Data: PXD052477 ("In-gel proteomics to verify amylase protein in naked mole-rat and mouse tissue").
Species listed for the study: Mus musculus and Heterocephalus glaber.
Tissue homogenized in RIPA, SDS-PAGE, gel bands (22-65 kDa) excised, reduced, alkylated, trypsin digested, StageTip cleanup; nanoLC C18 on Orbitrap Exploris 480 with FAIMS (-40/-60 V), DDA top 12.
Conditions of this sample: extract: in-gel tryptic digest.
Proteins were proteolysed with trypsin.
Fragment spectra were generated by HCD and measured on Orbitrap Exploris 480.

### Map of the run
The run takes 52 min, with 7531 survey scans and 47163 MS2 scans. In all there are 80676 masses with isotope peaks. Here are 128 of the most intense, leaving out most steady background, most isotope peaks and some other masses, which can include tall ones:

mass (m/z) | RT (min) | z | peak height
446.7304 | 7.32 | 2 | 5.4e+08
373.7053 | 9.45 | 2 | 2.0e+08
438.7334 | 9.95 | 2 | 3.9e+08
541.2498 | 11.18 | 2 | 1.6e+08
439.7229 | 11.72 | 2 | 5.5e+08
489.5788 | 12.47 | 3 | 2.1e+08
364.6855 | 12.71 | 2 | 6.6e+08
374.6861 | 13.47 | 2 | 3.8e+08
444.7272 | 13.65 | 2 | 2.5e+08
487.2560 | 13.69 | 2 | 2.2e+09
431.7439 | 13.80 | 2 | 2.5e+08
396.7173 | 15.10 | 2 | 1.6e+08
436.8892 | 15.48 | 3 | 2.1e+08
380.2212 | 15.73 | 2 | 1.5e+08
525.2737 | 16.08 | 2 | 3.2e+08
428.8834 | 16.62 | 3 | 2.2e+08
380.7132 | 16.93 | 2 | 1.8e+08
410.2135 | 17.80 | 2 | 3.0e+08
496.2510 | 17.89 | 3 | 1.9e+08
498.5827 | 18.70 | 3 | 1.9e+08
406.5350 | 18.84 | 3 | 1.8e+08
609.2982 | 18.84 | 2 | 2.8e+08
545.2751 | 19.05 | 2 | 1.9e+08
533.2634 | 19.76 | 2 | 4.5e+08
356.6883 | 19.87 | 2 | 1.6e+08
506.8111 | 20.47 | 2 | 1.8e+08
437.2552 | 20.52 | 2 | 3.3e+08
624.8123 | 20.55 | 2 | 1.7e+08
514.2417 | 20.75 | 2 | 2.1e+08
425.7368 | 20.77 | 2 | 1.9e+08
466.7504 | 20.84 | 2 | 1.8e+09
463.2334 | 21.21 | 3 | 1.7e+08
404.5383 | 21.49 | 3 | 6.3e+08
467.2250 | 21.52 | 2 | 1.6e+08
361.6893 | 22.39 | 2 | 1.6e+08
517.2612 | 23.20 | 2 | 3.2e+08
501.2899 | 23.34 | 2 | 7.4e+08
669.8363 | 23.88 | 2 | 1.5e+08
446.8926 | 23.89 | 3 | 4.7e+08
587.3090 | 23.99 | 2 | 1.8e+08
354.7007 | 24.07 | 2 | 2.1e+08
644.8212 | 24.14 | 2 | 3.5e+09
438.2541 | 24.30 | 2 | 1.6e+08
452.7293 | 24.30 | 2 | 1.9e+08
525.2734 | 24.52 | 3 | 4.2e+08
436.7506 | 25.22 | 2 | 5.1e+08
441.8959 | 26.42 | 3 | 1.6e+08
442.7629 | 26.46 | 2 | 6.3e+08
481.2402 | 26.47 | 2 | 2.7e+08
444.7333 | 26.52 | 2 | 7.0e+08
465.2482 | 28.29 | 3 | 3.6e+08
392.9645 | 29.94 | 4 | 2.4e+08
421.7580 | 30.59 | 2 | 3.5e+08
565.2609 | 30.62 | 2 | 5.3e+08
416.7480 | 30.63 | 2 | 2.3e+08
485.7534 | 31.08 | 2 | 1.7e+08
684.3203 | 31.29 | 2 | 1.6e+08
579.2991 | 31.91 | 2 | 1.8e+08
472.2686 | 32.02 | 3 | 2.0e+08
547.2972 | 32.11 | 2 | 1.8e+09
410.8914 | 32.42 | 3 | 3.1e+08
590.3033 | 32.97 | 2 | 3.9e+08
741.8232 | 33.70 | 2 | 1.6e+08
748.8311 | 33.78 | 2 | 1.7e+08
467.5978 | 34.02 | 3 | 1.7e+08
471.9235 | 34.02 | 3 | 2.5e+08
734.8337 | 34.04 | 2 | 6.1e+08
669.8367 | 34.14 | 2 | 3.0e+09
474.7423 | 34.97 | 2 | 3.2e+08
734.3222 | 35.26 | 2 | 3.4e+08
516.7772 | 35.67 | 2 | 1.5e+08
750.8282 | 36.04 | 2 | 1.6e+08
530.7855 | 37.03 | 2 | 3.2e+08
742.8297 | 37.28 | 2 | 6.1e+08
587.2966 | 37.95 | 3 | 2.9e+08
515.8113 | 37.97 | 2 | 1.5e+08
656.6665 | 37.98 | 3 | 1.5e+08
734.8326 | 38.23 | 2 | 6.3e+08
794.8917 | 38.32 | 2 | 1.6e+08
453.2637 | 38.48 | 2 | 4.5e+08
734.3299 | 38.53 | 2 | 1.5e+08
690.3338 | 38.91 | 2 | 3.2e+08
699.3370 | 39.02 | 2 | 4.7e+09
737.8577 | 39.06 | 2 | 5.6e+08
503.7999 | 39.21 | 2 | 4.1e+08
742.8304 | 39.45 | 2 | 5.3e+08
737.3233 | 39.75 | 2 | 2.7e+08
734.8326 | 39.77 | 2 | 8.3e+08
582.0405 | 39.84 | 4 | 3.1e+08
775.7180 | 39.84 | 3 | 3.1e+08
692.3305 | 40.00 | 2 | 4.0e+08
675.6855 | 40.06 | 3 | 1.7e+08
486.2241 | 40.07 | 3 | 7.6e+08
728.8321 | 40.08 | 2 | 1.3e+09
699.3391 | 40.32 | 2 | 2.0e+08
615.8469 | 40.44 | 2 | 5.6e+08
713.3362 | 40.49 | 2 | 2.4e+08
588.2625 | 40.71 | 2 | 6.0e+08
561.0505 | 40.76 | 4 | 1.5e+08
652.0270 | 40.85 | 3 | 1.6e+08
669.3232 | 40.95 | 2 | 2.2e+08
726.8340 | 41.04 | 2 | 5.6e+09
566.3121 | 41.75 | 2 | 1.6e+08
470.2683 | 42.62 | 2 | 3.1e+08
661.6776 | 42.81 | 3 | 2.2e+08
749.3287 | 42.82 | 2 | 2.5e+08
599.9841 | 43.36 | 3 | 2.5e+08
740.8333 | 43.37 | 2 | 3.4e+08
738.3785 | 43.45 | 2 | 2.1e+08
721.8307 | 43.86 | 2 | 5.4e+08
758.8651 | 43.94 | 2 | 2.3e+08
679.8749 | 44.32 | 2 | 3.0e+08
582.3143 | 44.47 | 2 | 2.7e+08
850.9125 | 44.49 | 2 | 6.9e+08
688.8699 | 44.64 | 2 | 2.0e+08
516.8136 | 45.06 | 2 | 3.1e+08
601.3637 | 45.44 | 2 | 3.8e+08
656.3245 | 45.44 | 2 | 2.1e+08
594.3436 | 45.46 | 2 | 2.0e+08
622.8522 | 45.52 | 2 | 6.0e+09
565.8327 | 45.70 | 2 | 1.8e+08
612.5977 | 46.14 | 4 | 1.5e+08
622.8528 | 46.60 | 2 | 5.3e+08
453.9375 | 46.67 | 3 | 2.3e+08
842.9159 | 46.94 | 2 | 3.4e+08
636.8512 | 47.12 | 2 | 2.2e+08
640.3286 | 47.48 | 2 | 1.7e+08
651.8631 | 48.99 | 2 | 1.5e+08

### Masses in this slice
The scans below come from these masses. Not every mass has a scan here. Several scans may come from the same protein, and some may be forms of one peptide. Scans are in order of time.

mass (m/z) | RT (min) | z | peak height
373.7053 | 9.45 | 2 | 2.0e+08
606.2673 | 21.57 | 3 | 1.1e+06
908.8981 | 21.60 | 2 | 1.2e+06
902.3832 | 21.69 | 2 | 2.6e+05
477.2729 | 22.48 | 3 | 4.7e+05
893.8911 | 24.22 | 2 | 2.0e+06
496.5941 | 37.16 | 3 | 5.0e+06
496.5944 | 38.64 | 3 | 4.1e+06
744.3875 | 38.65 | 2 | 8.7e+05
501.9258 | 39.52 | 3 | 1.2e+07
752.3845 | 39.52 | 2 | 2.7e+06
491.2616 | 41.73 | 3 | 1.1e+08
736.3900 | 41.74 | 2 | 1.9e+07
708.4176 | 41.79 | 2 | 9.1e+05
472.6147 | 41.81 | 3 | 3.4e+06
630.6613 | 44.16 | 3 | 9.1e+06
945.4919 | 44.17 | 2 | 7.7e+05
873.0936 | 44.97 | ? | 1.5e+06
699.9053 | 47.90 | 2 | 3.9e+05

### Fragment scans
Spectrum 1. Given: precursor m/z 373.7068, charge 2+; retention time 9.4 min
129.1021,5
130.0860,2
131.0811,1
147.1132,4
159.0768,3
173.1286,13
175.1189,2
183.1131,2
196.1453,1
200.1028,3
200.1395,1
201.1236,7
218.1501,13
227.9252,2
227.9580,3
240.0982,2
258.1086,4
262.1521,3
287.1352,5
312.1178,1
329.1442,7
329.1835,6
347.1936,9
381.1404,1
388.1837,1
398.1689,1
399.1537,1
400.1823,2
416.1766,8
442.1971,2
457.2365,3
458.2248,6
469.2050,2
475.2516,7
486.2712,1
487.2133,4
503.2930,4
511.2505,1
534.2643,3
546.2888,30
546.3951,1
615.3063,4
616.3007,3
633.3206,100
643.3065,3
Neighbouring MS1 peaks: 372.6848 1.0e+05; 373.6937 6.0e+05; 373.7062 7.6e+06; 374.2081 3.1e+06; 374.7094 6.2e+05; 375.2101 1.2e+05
Ranking:
- ISAQEAK (almost certain)
Source protein: Enoyl-CoA hydratase, mitochondrial (ECHS1, A0A0P6IX54, Heterocephalus glaber)
Fragment annotation:
129.1021 y1-H2O
130.0860 y1-NH3
131.0811 int. SA-CO
147.1132 y1
159.0768 int. SA
173.1286 a2
183.1131 b2-H2O
200.1028 int. AQ
200.1395 y2-H2O
201.1236 b2
218.1501 y2
240.0982 int. QE-H2O
258.1086 int. QE
287.1352 int. SAQ
329.1442 int. AQE
329.1835 y3-H2O
347.1936 y3
400.1823 int. AQEA
416.1766 int. SAQE
457.2365 y4-H2O
458.2248 y4-NH3
475.2516 y4
511.2505 b5-H2O
546.2888 y5
615.3063 y6-H2O
616.3007 y6-NH3
633.3206 y6

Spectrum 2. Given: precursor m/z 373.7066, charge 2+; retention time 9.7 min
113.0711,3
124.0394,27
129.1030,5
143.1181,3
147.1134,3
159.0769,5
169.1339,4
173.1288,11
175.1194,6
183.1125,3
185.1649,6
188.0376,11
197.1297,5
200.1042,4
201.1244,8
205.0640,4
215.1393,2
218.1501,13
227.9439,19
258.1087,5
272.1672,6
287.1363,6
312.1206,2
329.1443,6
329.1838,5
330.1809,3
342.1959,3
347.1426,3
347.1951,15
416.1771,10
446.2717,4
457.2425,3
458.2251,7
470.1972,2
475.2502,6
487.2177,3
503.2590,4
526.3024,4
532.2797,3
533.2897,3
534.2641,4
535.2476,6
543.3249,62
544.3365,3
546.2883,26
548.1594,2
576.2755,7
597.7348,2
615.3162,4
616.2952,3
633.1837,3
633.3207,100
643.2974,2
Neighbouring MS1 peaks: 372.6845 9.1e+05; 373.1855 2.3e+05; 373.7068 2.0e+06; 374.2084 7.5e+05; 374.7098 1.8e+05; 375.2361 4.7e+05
Same precursor as scan 1 and at about the same time. Shared peaks include scan 1's b2, y1, y2, y3, y4, y5 and y6.
Ranking:
- ISAQEAK (almost certain)
Source protein: Enoyl-CoA hydratase, mitochondrial (ECHS1, A0A0P6IX54, Heterocephalus glaber)
Fragment annotation:
129.1030 y1-H2O
147.1134 y1
159.0769 int. SA
173.1288 a2
183.1125 b2-H2O
200.1042 int. AQ
201.1244 b2
218.1501 y2
258.1087 int. QE
287.1363 int. SAQ
329.1443 int. AQE
329.1838 y3-H2O
347.1951 y3
416.1771 int. SAQE
457.2425 y4-H2O
458.2251 y4-NH3
475.2502 y4
546.2883 y5
615.3162 y6-H2O
616.2952 y6-NH3
633.3207 y6

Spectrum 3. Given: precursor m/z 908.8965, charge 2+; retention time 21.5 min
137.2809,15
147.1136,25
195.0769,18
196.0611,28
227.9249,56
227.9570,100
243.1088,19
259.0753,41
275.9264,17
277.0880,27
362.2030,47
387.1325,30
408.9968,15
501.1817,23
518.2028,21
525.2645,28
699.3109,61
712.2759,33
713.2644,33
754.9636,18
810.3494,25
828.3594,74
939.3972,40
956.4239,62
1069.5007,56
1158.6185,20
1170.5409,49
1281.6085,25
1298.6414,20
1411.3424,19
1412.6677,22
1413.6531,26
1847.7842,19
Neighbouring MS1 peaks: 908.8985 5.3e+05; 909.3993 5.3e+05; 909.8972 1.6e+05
Ranking:
- EM[Oxidation]QNQTLQEC[Propionamide]YSQK (highly likely)
Source protein: Enoyl-CoA hydratase, mitochondrial (ECHS1, A0A0P6IX54, Heterocephalus glaber)
Fragment annotation:
147.1136 y1
243.1088 int. QN
259.0753 b2-H2O
277.0880 b2
362.2030 y3
387.1325 b3-H2O
501.1817 b4-H2O
518.2028 int. M[Oxidation]QNQ
525.2645 y4
699.3109 y5
810.3494 y6-H2O
828.3594 y6
939.3972 y7-NH3
956.4239 y7
1069.5007 y8
1170.5409 y9
1412.6677 y11

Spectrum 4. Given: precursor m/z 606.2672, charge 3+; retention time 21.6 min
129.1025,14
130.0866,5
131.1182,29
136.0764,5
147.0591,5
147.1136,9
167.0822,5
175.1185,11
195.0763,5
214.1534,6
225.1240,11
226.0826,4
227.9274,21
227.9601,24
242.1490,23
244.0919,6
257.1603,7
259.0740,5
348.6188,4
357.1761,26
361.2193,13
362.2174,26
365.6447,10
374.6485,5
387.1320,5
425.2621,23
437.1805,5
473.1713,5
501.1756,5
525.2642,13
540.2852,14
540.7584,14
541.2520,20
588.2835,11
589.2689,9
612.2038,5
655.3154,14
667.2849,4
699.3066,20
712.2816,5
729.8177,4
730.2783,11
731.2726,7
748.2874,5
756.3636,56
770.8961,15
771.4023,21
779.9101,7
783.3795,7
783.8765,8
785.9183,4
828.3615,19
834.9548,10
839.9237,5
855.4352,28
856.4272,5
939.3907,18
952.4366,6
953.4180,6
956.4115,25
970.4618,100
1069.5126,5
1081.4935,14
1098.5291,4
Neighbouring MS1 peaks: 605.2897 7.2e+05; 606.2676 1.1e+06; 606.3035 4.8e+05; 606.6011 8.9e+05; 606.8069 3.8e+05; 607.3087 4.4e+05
Ranking:
- EM[Oxidation]QNQTLQEC[Propionamide]YSQK (about even)
Source protein: Enoyl-CoA hydratase, mitochondrial (ECHS1, A0A0P6IX54, Heterocephalus glaber), if the peptide is right
Fragment annotation:
129.1025 y1-H2O
130.0866 y1-NH3
136.0764 immonium Y
147.1136 y1
257.1603 y2-H2O
259.0740 b2-H2O
387.1320 b3-H2O
501.1756 b4-H2O
525.2642 y4
699.3066 y5
730.2783 b6-H2O
731.2726 b6-NH3
748.2874 b6
828.3615 y6
939.3907 y7-NH3
956.4115 y7
1069.5126 y8

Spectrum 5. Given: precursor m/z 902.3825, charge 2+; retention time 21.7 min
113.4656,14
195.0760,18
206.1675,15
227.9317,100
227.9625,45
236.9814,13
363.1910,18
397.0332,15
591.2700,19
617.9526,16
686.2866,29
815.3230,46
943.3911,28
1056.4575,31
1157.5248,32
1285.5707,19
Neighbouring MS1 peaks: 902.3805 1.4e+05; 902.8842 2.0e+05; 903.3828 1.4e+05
Compared with scan 3, this peptide measures about 13.03 Da lighter. Moved by the same mass: that scan's y5 to 686.2866, y6 to 815.3230, y7 to 943.3911, y9 to 1157.5248.
Ranking:
- EM[Oxidation]QNQTLQEC[Carbamidomethyl]YSQ[Deamidated]K (highly likely)
Source protein: Enoyl-CoA hydratase, mitochondrial (ECHS1, A0A0P6IX54, Heterocephalus glaber)
Fragment annotation:
363.1910 y3
686.2866 y5
815.3230 y6
943.3911 y7
1157.5248 y9
1285.5707 y10

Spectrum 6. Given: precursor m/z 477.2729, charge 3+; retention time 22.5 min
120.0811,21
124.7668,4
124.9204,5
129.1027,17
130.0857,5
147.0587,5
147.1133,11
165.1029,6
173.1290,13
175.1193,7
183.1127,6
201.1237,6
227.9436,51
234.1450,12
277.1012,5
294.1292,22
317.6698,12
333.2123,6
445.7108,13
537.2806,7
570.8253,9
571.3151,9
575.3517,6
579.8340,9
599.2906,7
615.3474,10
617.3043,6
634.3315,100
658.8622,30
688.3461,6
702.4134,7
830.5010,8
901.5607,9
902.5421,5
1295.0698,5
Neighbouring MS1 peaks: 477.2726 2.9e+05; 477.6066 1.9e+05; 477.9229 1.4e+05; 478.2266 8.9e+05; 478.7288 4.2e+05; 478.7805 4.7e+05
Compared with scan 1, this peptide measures about 683.40 Da heavier. The peaks in common include scan 1's b2 and y1. Shifted by that mass: that scan's y2 to 901.5607 (y9 here).
Ranking:
- ISAQEAKQAGLVSK (almost certain)
Source protein: Enoyl-CoA hydratase, mitochondrial (ECHS1, A0A0P6IX54, Heterocephalus glaber)
Fragment annotation:
129.1027 y1-H2O
130.0857 y1-NH3
147.1133 y1
173.1290 a2
183.1127 b2-H2O
201.1237 b2
234.1450 y2
333.2123 y3
570.8253 y11-H2O(2+)
571.3151 y11-NH3(2+)
579.8340 y11(2+)
615.3474 y12(2+)
658.8622 y13(2+)
702.4134 y7
830.5010 y8
901.5607 y9

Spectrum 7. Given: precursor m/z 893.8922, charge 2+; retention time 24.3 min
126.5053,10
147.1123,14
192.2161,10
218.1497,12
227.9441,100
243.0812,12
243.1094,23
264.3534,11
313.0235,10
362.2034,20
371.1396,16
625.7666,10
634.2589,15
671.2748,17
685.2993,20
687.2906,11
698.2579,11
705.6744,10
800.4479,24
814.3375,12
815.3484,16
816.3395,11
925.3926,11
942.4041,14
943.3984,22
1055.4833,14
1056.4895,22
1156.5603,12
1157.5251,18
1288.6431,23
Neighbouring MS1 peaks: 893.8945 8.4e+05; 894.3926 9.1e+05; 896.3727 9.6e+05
Ranking:
- EMQNQTLQEC[Carbamidomethyl]YSQK (highly likely)
Source protein: Enoyl-CoA hydratase, mitochondrial (ECHS1, A0A0P6IX54, Heterocephalus glaber)
Fragment annotation:
147.1123 y1
243.0812 b2-H2O
362.2034 y3
371.1396 b3-H2O
685.2993 y5
814.3375 y6
942.4041 y7
1055.4833 y8

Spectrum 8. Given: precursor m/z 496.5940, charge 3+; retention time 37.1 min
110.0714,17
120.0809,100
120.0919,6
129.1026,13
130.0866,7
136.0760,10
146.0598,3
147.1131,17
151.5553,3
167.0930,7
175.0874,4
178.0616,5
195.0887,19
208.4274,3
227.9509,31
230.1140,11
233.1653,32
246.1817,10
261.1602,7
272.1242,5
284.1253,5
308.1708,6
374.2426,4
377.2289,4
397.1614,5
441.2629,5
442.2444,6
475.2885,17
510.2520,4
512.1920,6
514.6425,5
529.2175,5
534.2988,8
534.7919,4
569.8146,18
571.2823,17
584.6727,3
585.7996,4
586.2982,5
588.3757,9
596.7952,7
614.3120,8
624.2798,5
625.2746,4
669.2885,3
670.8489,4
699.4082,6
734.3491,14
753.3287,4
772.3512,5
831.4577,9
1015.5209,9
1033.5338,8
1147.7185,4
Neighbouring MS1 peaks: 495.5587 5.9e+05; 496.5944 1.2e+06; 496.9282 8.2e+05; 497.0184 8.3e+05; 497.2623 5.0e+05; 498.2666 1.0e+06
Ranking:
- FLGHW[Oxidation]DQLTQVK (more likely than not)
Source protein: Enoyl-CoA hydratase, mitochondrial (ECHS1, A0A0P6IX54, Heterocephalus glaber), if the peptide is right
Fragment annotation:
110.0714 immonium H
120.0809 immonium F
129.1026 y1-H2O
130.0866 y1-NH3
147.1131 y1
167.0930 int. GH-CO
195.0887 int. GH
230.1140 int. TQ
233.1653 a2
246.1817 y2
261.1602 b2
308.1708 int. LGH
374.2426 y3
397.1614 int. GHW[Oxidation]
475.2885 y4
512.1920 int. GHW[Oxidation]D
585.7996 y9(2+)
586.2982 y9(2+) 13C
588.3757 y5
614.3120 y10(2+)
670.8489 y11(2+)
699.4082 y6-NH3
831.4577 y7
1015.5209 y8-H2O
1033.5338 y8

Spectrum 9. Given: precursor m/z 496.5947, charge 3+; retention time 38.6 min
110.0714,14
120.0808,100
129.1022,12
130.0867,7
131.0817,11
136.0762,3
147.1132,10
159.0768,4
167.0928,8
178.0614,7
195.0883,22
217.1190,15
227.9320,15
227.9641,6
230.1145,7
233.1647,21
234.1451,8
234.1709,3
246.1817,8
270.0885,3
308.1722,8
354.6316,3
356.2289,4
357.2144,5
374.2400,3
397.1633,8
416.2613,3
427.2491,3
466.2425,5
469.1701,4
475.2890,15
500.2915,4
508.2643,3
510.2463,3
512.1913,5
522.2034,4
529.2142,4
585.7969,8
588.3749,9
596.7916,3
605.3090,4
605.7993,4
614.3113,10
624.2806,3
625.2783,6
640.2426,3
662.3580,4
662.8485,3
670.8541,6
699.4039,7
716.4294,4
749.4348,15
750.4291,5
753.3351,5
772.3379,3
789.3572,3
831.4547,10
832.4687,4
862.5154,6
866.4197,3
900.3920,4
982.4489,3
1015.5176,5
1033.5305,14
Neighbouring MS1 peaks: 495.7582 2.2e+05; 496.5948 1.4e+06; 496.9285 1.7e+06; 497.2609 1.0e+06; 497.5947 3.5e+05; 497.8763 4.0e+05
Ranking:
- FLGHW[Oxidation]DQLTQVK (highly likely)
Source protein: Enoyl-CoA hydratase, mitochondrial (ECHS1, A0A0P6IX54, Heterocephalus glaber)
Fragment annotation:
110.0714 immonium H
120.0808 immonium F
129.1022 y1-H2O
130.0867 y1-NH3
147.1132 y1
167.0928 int. GH-CO
195.0883 int. GH
230.1145 int. TQ
233.1647 a2
234.1709 a2 13C
246.1817 y2
308.1722 int. LGH
356.2289 y3-H2O
357.2144 y3-NH3
374.2400 y3
397.1633 int. GHW[Oxidation]
475.2890 y4
508.2643 y8-H2O(2+)
510.2463 int. LGHW[Oxidation]
512.1913 int. GHW[Oxidation]D
585.7969 y9(2+)
588.3749 y5
605.3090 y10-H2O(2+)
605.7993 y10-NH3(2+)
614.3113 y10(2+)
670.8541 y11(2+)
699.4039 y6-NH3
716.4294 y6
772.3379 b6
831.4547 y7
900.3920 b7
1015.5176 y8-H2O
1033.5305 y8

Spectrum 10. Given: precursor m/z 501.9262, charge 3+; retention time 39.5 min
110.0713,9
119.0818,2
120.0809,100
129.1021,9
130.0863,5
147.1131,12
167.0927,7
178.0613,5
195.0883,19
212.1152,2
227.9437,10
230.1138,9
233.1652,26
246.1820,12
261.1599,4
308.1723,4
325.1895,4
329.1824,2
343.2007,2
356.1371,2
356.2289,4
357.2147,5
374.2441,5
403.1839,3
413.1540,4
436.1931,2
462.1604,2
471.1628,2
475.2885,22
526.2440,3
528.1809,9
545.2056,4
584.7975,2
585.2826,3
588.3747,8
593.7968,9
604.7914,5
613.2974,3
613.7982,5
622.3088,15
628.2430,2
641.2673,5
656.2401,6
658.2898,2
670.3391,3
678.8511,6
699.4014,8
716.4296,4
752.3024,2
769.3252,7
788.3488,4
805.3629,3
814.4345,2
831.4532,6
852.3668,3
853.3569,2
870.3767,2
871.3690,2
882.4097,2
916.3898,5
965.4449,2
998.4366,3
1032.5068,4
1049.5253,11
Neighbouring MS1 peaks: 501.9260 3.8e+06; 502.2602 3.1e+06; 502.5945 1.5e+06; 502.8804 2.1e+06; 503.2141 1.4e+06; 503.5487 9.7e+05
Relative to scan 9, this peptide measures about 15.99 Da heavier. The peaks in common include that scan's y1, y2, y3, y4, y5, y6 and y7. Shifted by that mass, divided by the ion's charge: scan 9's b6 to 788.3488, b7 to 916.3898, y8 to 1049.5253, y9(2+) to 593.7968, y10(2+) to 622.3088.
Ranking:
- FLGHW[Dioxidation]DQLTQVK (highly likely)
Source protein: Enoyl-CoA hydratase, mitochondrial (ECHS1, A0A0P6IX54, Heterocephalus glaber)
Fragment annotation:
110.0713 immonium H
120.0809 immonium F
129.1021 y1-H2O
130.0863 y1-NH3
147.1131 y1
167.0927 int. GH-CO
195.0883 int. GH
230.1138 int. TQ
233.1652 a2
246.1820 y2
261.1599 b2
308.1723 int. LGH
325.1895 int. QLT-H2O
329.1824 int. TQV
343.2007 int. QLT
356.1371 int. HW[Dioxidation]
356.2289 y3-H2O
357.2147 y3-NH3
374.2441 y3
462.1604 int. W[Dioxidation]DQ
471.1628 int. HW[Dioxidation]D
475.2885 y4
526.2440 int. LGHW[Dioxidation]
528.1809 int. GHW[Dioxidation]D
584.7975 y9-H2O(2+)
585.2826 y9-NH3(2+)
588.3747 y5
593.7968 y9(2+)
613.2974 y10-H2O(2+)
613.7982 y10-NH3(2+)
622.3088 y10(2+)
670.3391 y11-NH3(2+)
678.8511 y11(2+)
699.4014 y6-NH3
716.4296 y6
788.3488 b6
814.4345 y7-NH3
831.4532 y7
916.3898 b7
1032.5068 y8-NH3
1049.5253 y8

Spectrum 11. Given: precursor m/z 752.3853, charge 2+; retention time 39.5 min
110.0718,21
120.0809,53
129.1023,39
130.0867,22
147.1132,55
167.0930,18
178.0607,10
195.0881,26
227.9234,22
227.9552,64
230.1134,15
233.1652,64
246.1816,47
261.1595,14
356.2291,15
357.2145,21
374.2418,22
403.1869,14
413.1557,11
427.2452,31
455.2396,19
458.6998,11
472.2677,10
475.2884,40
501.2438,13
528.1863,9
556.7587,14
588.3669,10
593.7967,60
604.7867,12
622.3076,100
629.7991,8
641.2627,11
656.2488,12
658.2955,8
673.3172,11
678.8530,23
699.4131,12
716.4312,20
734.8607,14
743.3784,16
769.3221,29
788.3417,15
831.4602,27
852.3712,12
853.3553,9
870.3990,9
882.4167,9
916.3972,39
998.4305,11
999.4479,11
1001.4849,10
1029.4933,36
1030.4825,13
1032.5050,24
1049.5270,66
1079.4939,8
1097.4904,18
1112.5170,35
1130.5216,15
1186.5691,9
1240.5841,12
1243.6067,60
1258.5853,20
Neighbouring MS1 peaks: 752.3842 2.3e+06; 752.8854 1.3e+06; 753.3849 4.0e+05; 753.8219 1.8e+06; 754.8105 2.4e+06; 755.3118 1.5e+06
The same neutral mass as scan 10, in a different charge state and at about the same time. The peaks in common include that scan's y4, y5, y6, y7, y8, y9(2+), y10(2+) and y11(2+).
Ranking:
- FLGHW[Dioxidation]DQLTQVK (highly likely)
Source protein: Enoyl-CoA hydratase, mitochondrial (ECHS1, A0A0P6IX54, Heterocephalus glaber)
Fragment annotation:
110.0718 immonium H
120.0809 immonium F
129.1023 y1-H2O
130.0867 y1-NH3
147.1132 y1
167.0930 int. GH-CO
195.0881 int. GH
230.1134 int. TQ
233.1652 a2
246.1816 y2
261.1595 b2
356.2291 y3-H2O
357.2145 y3-NH3
374.2418 y3
413.1557 int. GHW[Dioxidation]
427.2452 a4
455.2396 b4
458.6998 b7(2+)
475.2884 y4
528.1863 int. GHW[Dioxidation]D
556.7587 b9-H2O(2+)
588.3669 y5
593.7967 y9(2+)
622.3076 y10(2+)
629.7991 b10(2+)
673.3172 b5
678.8530 y11(2+)
699.4131 y6-NH3
716.4312 y6
743.3784 precursor-H2O(2+)
788.3417 b6
831.4602 y7
916.3972 b7
1001.4849 a8
1029.4933 b8
1032.5050 y8-NH3
1049.5270 y8
1112.5170 b9-H2O
1130.5216 b9
1186.5691 y9
1240.5841 b10-H2O
1243.6067 y10
1258.5853 b10

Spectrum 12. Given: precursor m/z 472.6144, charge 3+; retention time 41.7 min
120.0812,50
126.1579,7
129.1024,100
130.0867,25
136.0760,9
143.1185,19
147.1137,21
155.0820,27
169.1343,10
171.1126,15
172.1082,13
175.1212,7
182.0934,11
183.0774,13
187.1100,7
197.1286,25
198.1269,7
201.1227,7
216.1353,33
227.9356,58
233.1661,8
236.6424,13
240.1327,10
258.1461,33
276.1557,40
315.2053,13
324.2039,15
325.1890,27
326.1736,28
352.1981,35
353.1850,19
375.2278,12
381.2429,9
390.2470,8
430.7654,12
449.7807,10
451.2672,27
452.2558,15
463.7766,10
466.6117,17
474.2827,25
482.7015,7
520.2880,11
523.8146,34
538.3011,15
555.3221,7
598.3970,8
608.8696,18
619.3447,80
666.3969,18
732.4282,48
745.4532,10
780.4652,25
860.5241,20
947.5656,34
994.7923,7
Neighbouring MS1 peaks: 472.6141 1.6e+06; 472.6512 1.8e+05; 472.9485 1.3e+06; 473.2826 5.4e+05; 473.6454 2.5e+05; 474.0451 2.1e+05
Ranking:
- QAGLVSKIFPVEK (almost certain)
Source protein: Enoyl-CoA hydratase, mitochondrial (ECHS1, A0A0P6IX54, Heterocephalus glaber)
Fragment annotation:
120.0812 immonium F
129.1024 y1-H2O
130.0867 y1-NH3
143.1185 int. GL-CO
147.1137 y1
169.1343 int. PV-CO
171.1126 int. GL
172.1082 a2
182.0934 b2-H2O
183.0774 b2-NH3
187.1100 int. VS
197.1286 int. PV
216.1353 int. SK
236.6424 y4(2+)
258.1461 y2-H2O
276.1557 y2
315.2053 int. VSK
326.1736 int. PVE
352.1981 b4-H2O
353.1850 b4-NH3
375.2278 y3
390.2470 b8-H2O(2+)
430.7654 y7(2+)
451.2672 b5-H2O
452.2558 b5-NH3
463.7766 b9-H2O(2+)
466.6117 precursor-H2O(3+)
474.2827 y8(2+)
523.8146 y9(2+)
538.3011 b6-H2O
608.8696 y11(2+)
619.3447 y5
666.3969 b7-H2O
732.4282 y6
780.4652 b8-NH3
860.5241 y7
947.5656 y8

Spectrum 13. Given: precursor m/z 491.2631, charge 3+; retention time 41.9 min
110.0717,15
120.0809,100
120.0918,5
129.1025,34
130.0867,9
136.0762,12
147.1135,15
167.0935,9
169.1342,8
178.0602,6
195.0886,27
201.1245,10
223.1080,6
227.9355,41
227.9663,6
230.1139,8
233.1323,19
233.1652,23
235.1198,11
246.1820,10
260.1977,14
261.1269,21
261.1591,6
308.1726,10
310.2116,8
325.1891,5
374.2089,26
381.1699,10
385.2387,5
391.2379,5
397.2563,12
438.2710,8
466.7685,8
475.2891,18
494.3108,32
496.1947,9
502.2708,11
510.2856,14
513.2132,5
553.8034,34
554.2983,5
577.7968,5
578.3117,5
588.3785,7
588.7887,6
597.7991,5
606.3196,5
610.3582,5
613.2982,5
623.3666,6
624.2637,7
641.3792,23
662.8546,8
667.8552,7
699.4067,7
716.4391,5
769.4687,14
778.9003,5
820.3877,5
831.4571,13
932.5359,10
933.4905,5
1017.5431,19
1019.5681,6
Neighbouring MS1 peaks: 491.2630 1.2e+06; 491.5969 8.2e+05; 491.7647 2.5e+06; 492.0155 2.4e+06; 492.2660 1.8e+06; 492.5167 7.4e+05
Compared with scan 9, the neutral mass is about 15.99 Da lighter. Recurring here: scan 9's y1, y2, y4, y5, y6 and y7. Moved by the same mass, divided by the ion's charge: that scan's y8 to 1017.5431, y9(2+) to 577.7968, y10(2+) to 606.3196, y11(2+) to 662.8546.
Ranking:
- FLGHWDQLTQVK (almost certain)
Source protein: Enoyl-CoA hydratase, mitochondrial (ECHS1, A0A0P6IX54, Heterocephalus glaber)
Fragment annotation:
110.0717 immonium H
120.0809 immonium F
129.1025 y1-H2O
130.0867 y1-NH3
147.1135 y1
233.1652 a2
246.1820 y2
261.1591 b2
308.1726 int. LGH
381.1699 int. GHW
475.2891 y4
496.1947 int. GHWD
577.7968 y9(2+)
588.3785 y5
597.7991 y10-NH3(2+)
606.3196 y10(2+)
662.8546 y11(2+)
699.4067 y6-NH3
716.4391 y6
831.4571 y7
1017.5431 y8
Likely co-fragmented peptide: M[Oxidation]LLQQDLSSYKFPHLK [z=4] - y2 260.1977, b2 261.1269, b3 374.2089, y3 397.2563, y4 494.3108, b4 502.2708, y5 641.3792, y7 932.5359, y8 1019.5681

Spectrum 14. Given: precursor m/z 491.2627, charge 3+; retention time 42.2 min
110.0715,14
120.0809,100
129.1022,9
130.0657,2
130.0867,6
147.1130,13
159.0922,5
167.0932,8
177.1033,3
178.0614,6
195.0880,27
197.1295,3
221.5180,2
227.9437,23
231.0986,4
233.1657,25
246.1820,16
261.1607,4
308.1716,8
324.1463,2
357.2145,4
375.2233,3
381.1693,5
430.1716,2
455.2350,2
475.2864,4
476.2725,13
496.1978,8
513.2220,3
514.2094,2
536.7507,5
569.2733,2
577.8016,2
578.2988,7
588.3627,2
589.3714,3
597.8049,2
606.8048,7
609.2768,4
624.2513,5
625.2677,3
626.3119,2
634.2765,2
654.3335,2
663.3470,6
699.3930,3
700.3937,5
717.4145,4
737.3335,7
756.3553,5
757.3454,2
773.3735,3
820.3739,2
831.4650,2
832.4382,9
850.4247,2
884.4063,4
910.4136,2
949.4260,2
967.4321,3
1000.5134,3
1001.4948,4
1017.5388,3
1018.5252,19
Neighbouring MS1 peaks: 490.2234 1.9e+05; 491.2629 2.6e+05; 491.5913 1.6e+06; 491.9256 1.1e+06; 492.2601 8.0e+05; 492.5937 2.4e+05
Same precursor as scan 13 and at about the same time. Recurring here: scan 13's b2, y1, y2, y4, y7, y8 and y9(2+).
Ranking:
- FLGHWDQLTQVK (almost certain)
Source protein: Enoyl-CoA hydratase, mitochondrial (ECHS1, A0A0P6IX54, Heterocephalus glaber)
Fragment annotation:
110.0715 immonium H
120.0809 immonium F
129.1022 y1-H2O
130.0867 y1-NH3
147.1130 y1
159.0922 immonium W
167.0932 int. GH-CO
195.0880 int. GH
233.1657 a2
246.1820 y2
261.1607 b2
308.1716 int. LGH
324.1463 int. HW
357.2145 y3-NH3
381.1693 int. GHW
430.1716 int. WDQ
455.2350 b4
475.2864 y4
496.1978 int. GHWD
577.8016 y9(2+)
588.3627 y5
597.8049 y10-NH3(2+)
654.3335 b11-H2O(2+)
663.3470 b11(2+)
699.3930 y6-NH3
756.3553 b6
831.4650 y7
884.4063 b7
1000.5134 y8-NH3
1017.5388 y8

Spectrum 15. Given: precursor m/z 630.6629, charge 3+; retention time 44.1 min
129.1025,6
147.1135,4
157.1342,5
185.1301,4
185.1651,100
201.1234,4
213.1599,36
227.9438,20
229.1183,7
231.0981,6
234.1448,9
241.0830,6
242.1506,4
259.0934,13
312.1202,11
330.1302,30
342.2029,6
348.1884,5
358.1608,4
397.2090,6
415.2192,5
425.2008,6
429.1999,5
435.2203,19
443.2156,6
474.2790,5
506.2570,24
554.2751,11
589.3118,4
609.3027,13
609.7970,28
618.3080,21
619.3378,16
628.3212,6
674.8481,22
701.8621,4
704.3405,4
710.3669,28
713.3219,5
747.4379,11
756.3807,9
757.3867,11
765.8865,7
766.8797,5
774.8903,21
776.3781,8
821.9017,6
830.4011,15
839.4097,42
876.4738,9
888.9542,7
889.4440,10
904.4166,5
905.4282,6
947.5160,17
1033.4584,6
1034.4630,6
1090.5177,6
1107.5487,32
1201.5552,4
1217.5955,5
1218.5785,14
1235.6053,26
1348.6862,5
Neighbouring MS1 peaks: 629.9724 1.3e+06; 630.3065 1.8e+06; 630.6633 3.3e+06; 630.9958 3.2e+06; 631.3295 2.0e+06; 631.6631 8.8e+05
Ranking:
- LVEEAIQC[Carbamidomethyl]AEKIASNSK (almost certain)
Source protein: Enoyl-CoA hydratase, mitochondrial (ECHS1, A0A0P6IX54, Heterocephalus glaber)
Fragment annotation:
129.1025 y1-H2O
147.1135 y1
157.1342 int. AI-CO
185.1301 int. AI
185.1651 a2
201.1234 int. VE-CO
213.1599 b2
229.1183 int. VE
231.0981 int. EE-CO
234.1448 y2
241.0830 int. EE-H2O
242.1506 int. IQ
259.0934 int. EE
312.1202 int. EEA-H2O
330.1302 int. EEA
342.2029 b3
348.1884 y3
358.1608 int. VEE
429.1999 int. VEEA
435.2203 y4
443.2156 int. EEAI
506.2570 y5
554.2751 y10(2+)
609.3027 y11-H2O(2+)
609.7970 y11-NH3(2+)
618.3080 y11(2+)
619.3378 y6
674.8481 y12(2+)
710.3669 y13(2+)
747.4379 y7
765.8865 y14-H2O(2+)
774.8903 y14(2+)
830.4011 y15-H2O(2+)
839.4097 y15(2+)
876.4738 y8
947.5160 y9
1090.5177 y10-NH3
1107.5487 y10
1217.5955 y11-H2O
1218.5785 y11-NH3
1235.6053 y11
1348.6862 y12

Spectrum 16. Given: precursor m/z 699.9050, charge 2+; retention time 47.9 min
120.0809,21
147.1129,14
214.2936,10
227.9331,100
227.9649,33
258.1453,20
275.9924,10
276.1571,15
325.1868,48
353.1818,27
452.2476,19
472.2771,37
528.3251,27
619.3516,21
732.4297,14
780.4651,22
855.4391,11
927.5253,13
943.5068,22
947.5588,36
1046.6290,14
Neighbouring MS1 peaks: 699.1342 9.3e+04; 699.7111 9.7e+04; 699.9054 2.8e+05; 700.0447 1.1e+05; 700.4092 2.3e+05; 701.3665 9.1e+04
Relative to scan 12, this peptide measures about 17.03 Da lighter. Recurring here: that scan's y1, y2, y5, y6 and y8.
Ranking:
- [Gln->pyro-Glu]-QAGLVSKIFPVEK (almost certain)
Source protein: Enoyl-CoA hydratase, mitochondrial (ECHS1, A0A0P6IX54, Heterocephalus glaber)
Fragment annotation:
120.0809 immonium F
147.1129 y1
258.1453 y2-H2O
276.1571 y2
325.1868 b7-H2O(2+)
353.1818 b4
452.2476 b5
472.2771 y4
619.3516 y5
732.4297 y6
780.4651 b8
927.5253 b9
947.5588 y8
1046.6290 y9

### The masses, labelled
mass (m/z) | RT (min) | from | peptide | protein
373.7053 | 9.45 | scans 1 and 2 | ISAQEAK | ECHS1
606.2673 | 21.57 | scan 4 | EM[Oxidation]QNQTLQEC[Propionamide]YSQK (only a guess) | ECHS1, if the peptide is right
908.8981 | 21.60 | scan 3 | EM[Oxidation]QNQTLQEC[Propionamide]YSQK | ECHS1
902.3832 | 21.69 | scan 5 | EM[Oxidation]QNQTLQEC[Carbamidomethyl]YSQ[Deamidated]K | ECHS1
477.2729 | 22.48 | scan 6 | ISAQEAKQAGLVSK | ECHS1
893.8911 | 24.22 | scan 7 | EMQNQTLQEC[Carbamidomethyl]YSQK | ECHS1
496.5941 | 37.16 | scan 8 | FLGHW[Oxidation]DQLTQVK (uncertain) | ECHS1, if the peptide is right
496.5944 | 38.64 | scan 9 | FLGHW[Oxidation]DQLTQVK | ECHS1
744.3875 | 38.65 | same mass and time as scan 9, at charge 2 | FLGHW[Oxidation]DQLTQVK | ECHS1
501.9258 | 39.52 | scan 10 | FLGHW[Dioxidation]DQLTQVK | ECHS1
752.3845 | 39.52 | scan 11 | FLGHW[Dioxidation]DQLTQVK | ECHS1
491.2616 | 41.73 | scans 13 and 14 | FLGHWDQLTQVK | ECHS1
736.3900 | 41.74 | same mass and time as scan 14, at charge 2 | FLGHWDQLTQVK | ECHS1
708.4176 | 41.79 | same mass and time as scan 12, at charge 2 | QAGLVSKIFPVEK | ECHS1
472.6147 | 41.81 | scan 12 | QAGLVSKIFPVEK | ECHS1
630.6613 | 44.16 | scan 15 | LVEEAIQC[Carbamidomethyl]AEKIASNSK | ECHS1
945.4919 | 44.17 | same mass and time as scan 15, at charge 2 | LVEEAIQC[Carbamidomethyl]AEKIASNSK | ECHS1
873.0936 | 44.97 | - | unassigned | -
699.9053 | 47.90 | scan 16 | [Gln->pyro-Glu]-QAGLVSKIFPVEK | ECHS1

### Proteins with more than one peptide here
- Scans 1, 2, 3, 5, 6, 7, 9, 10, 11, 12, 13, 14, 15 and 16: 6 peptides of Enoyl-CoA hydratase, mitochondrial (ECHS1, A0A0P6IX54, Heterocephalus glaber). These scans cover residues 102-127 and 198-234 of its 290 residues. Scans 4 and 8 may belong here too.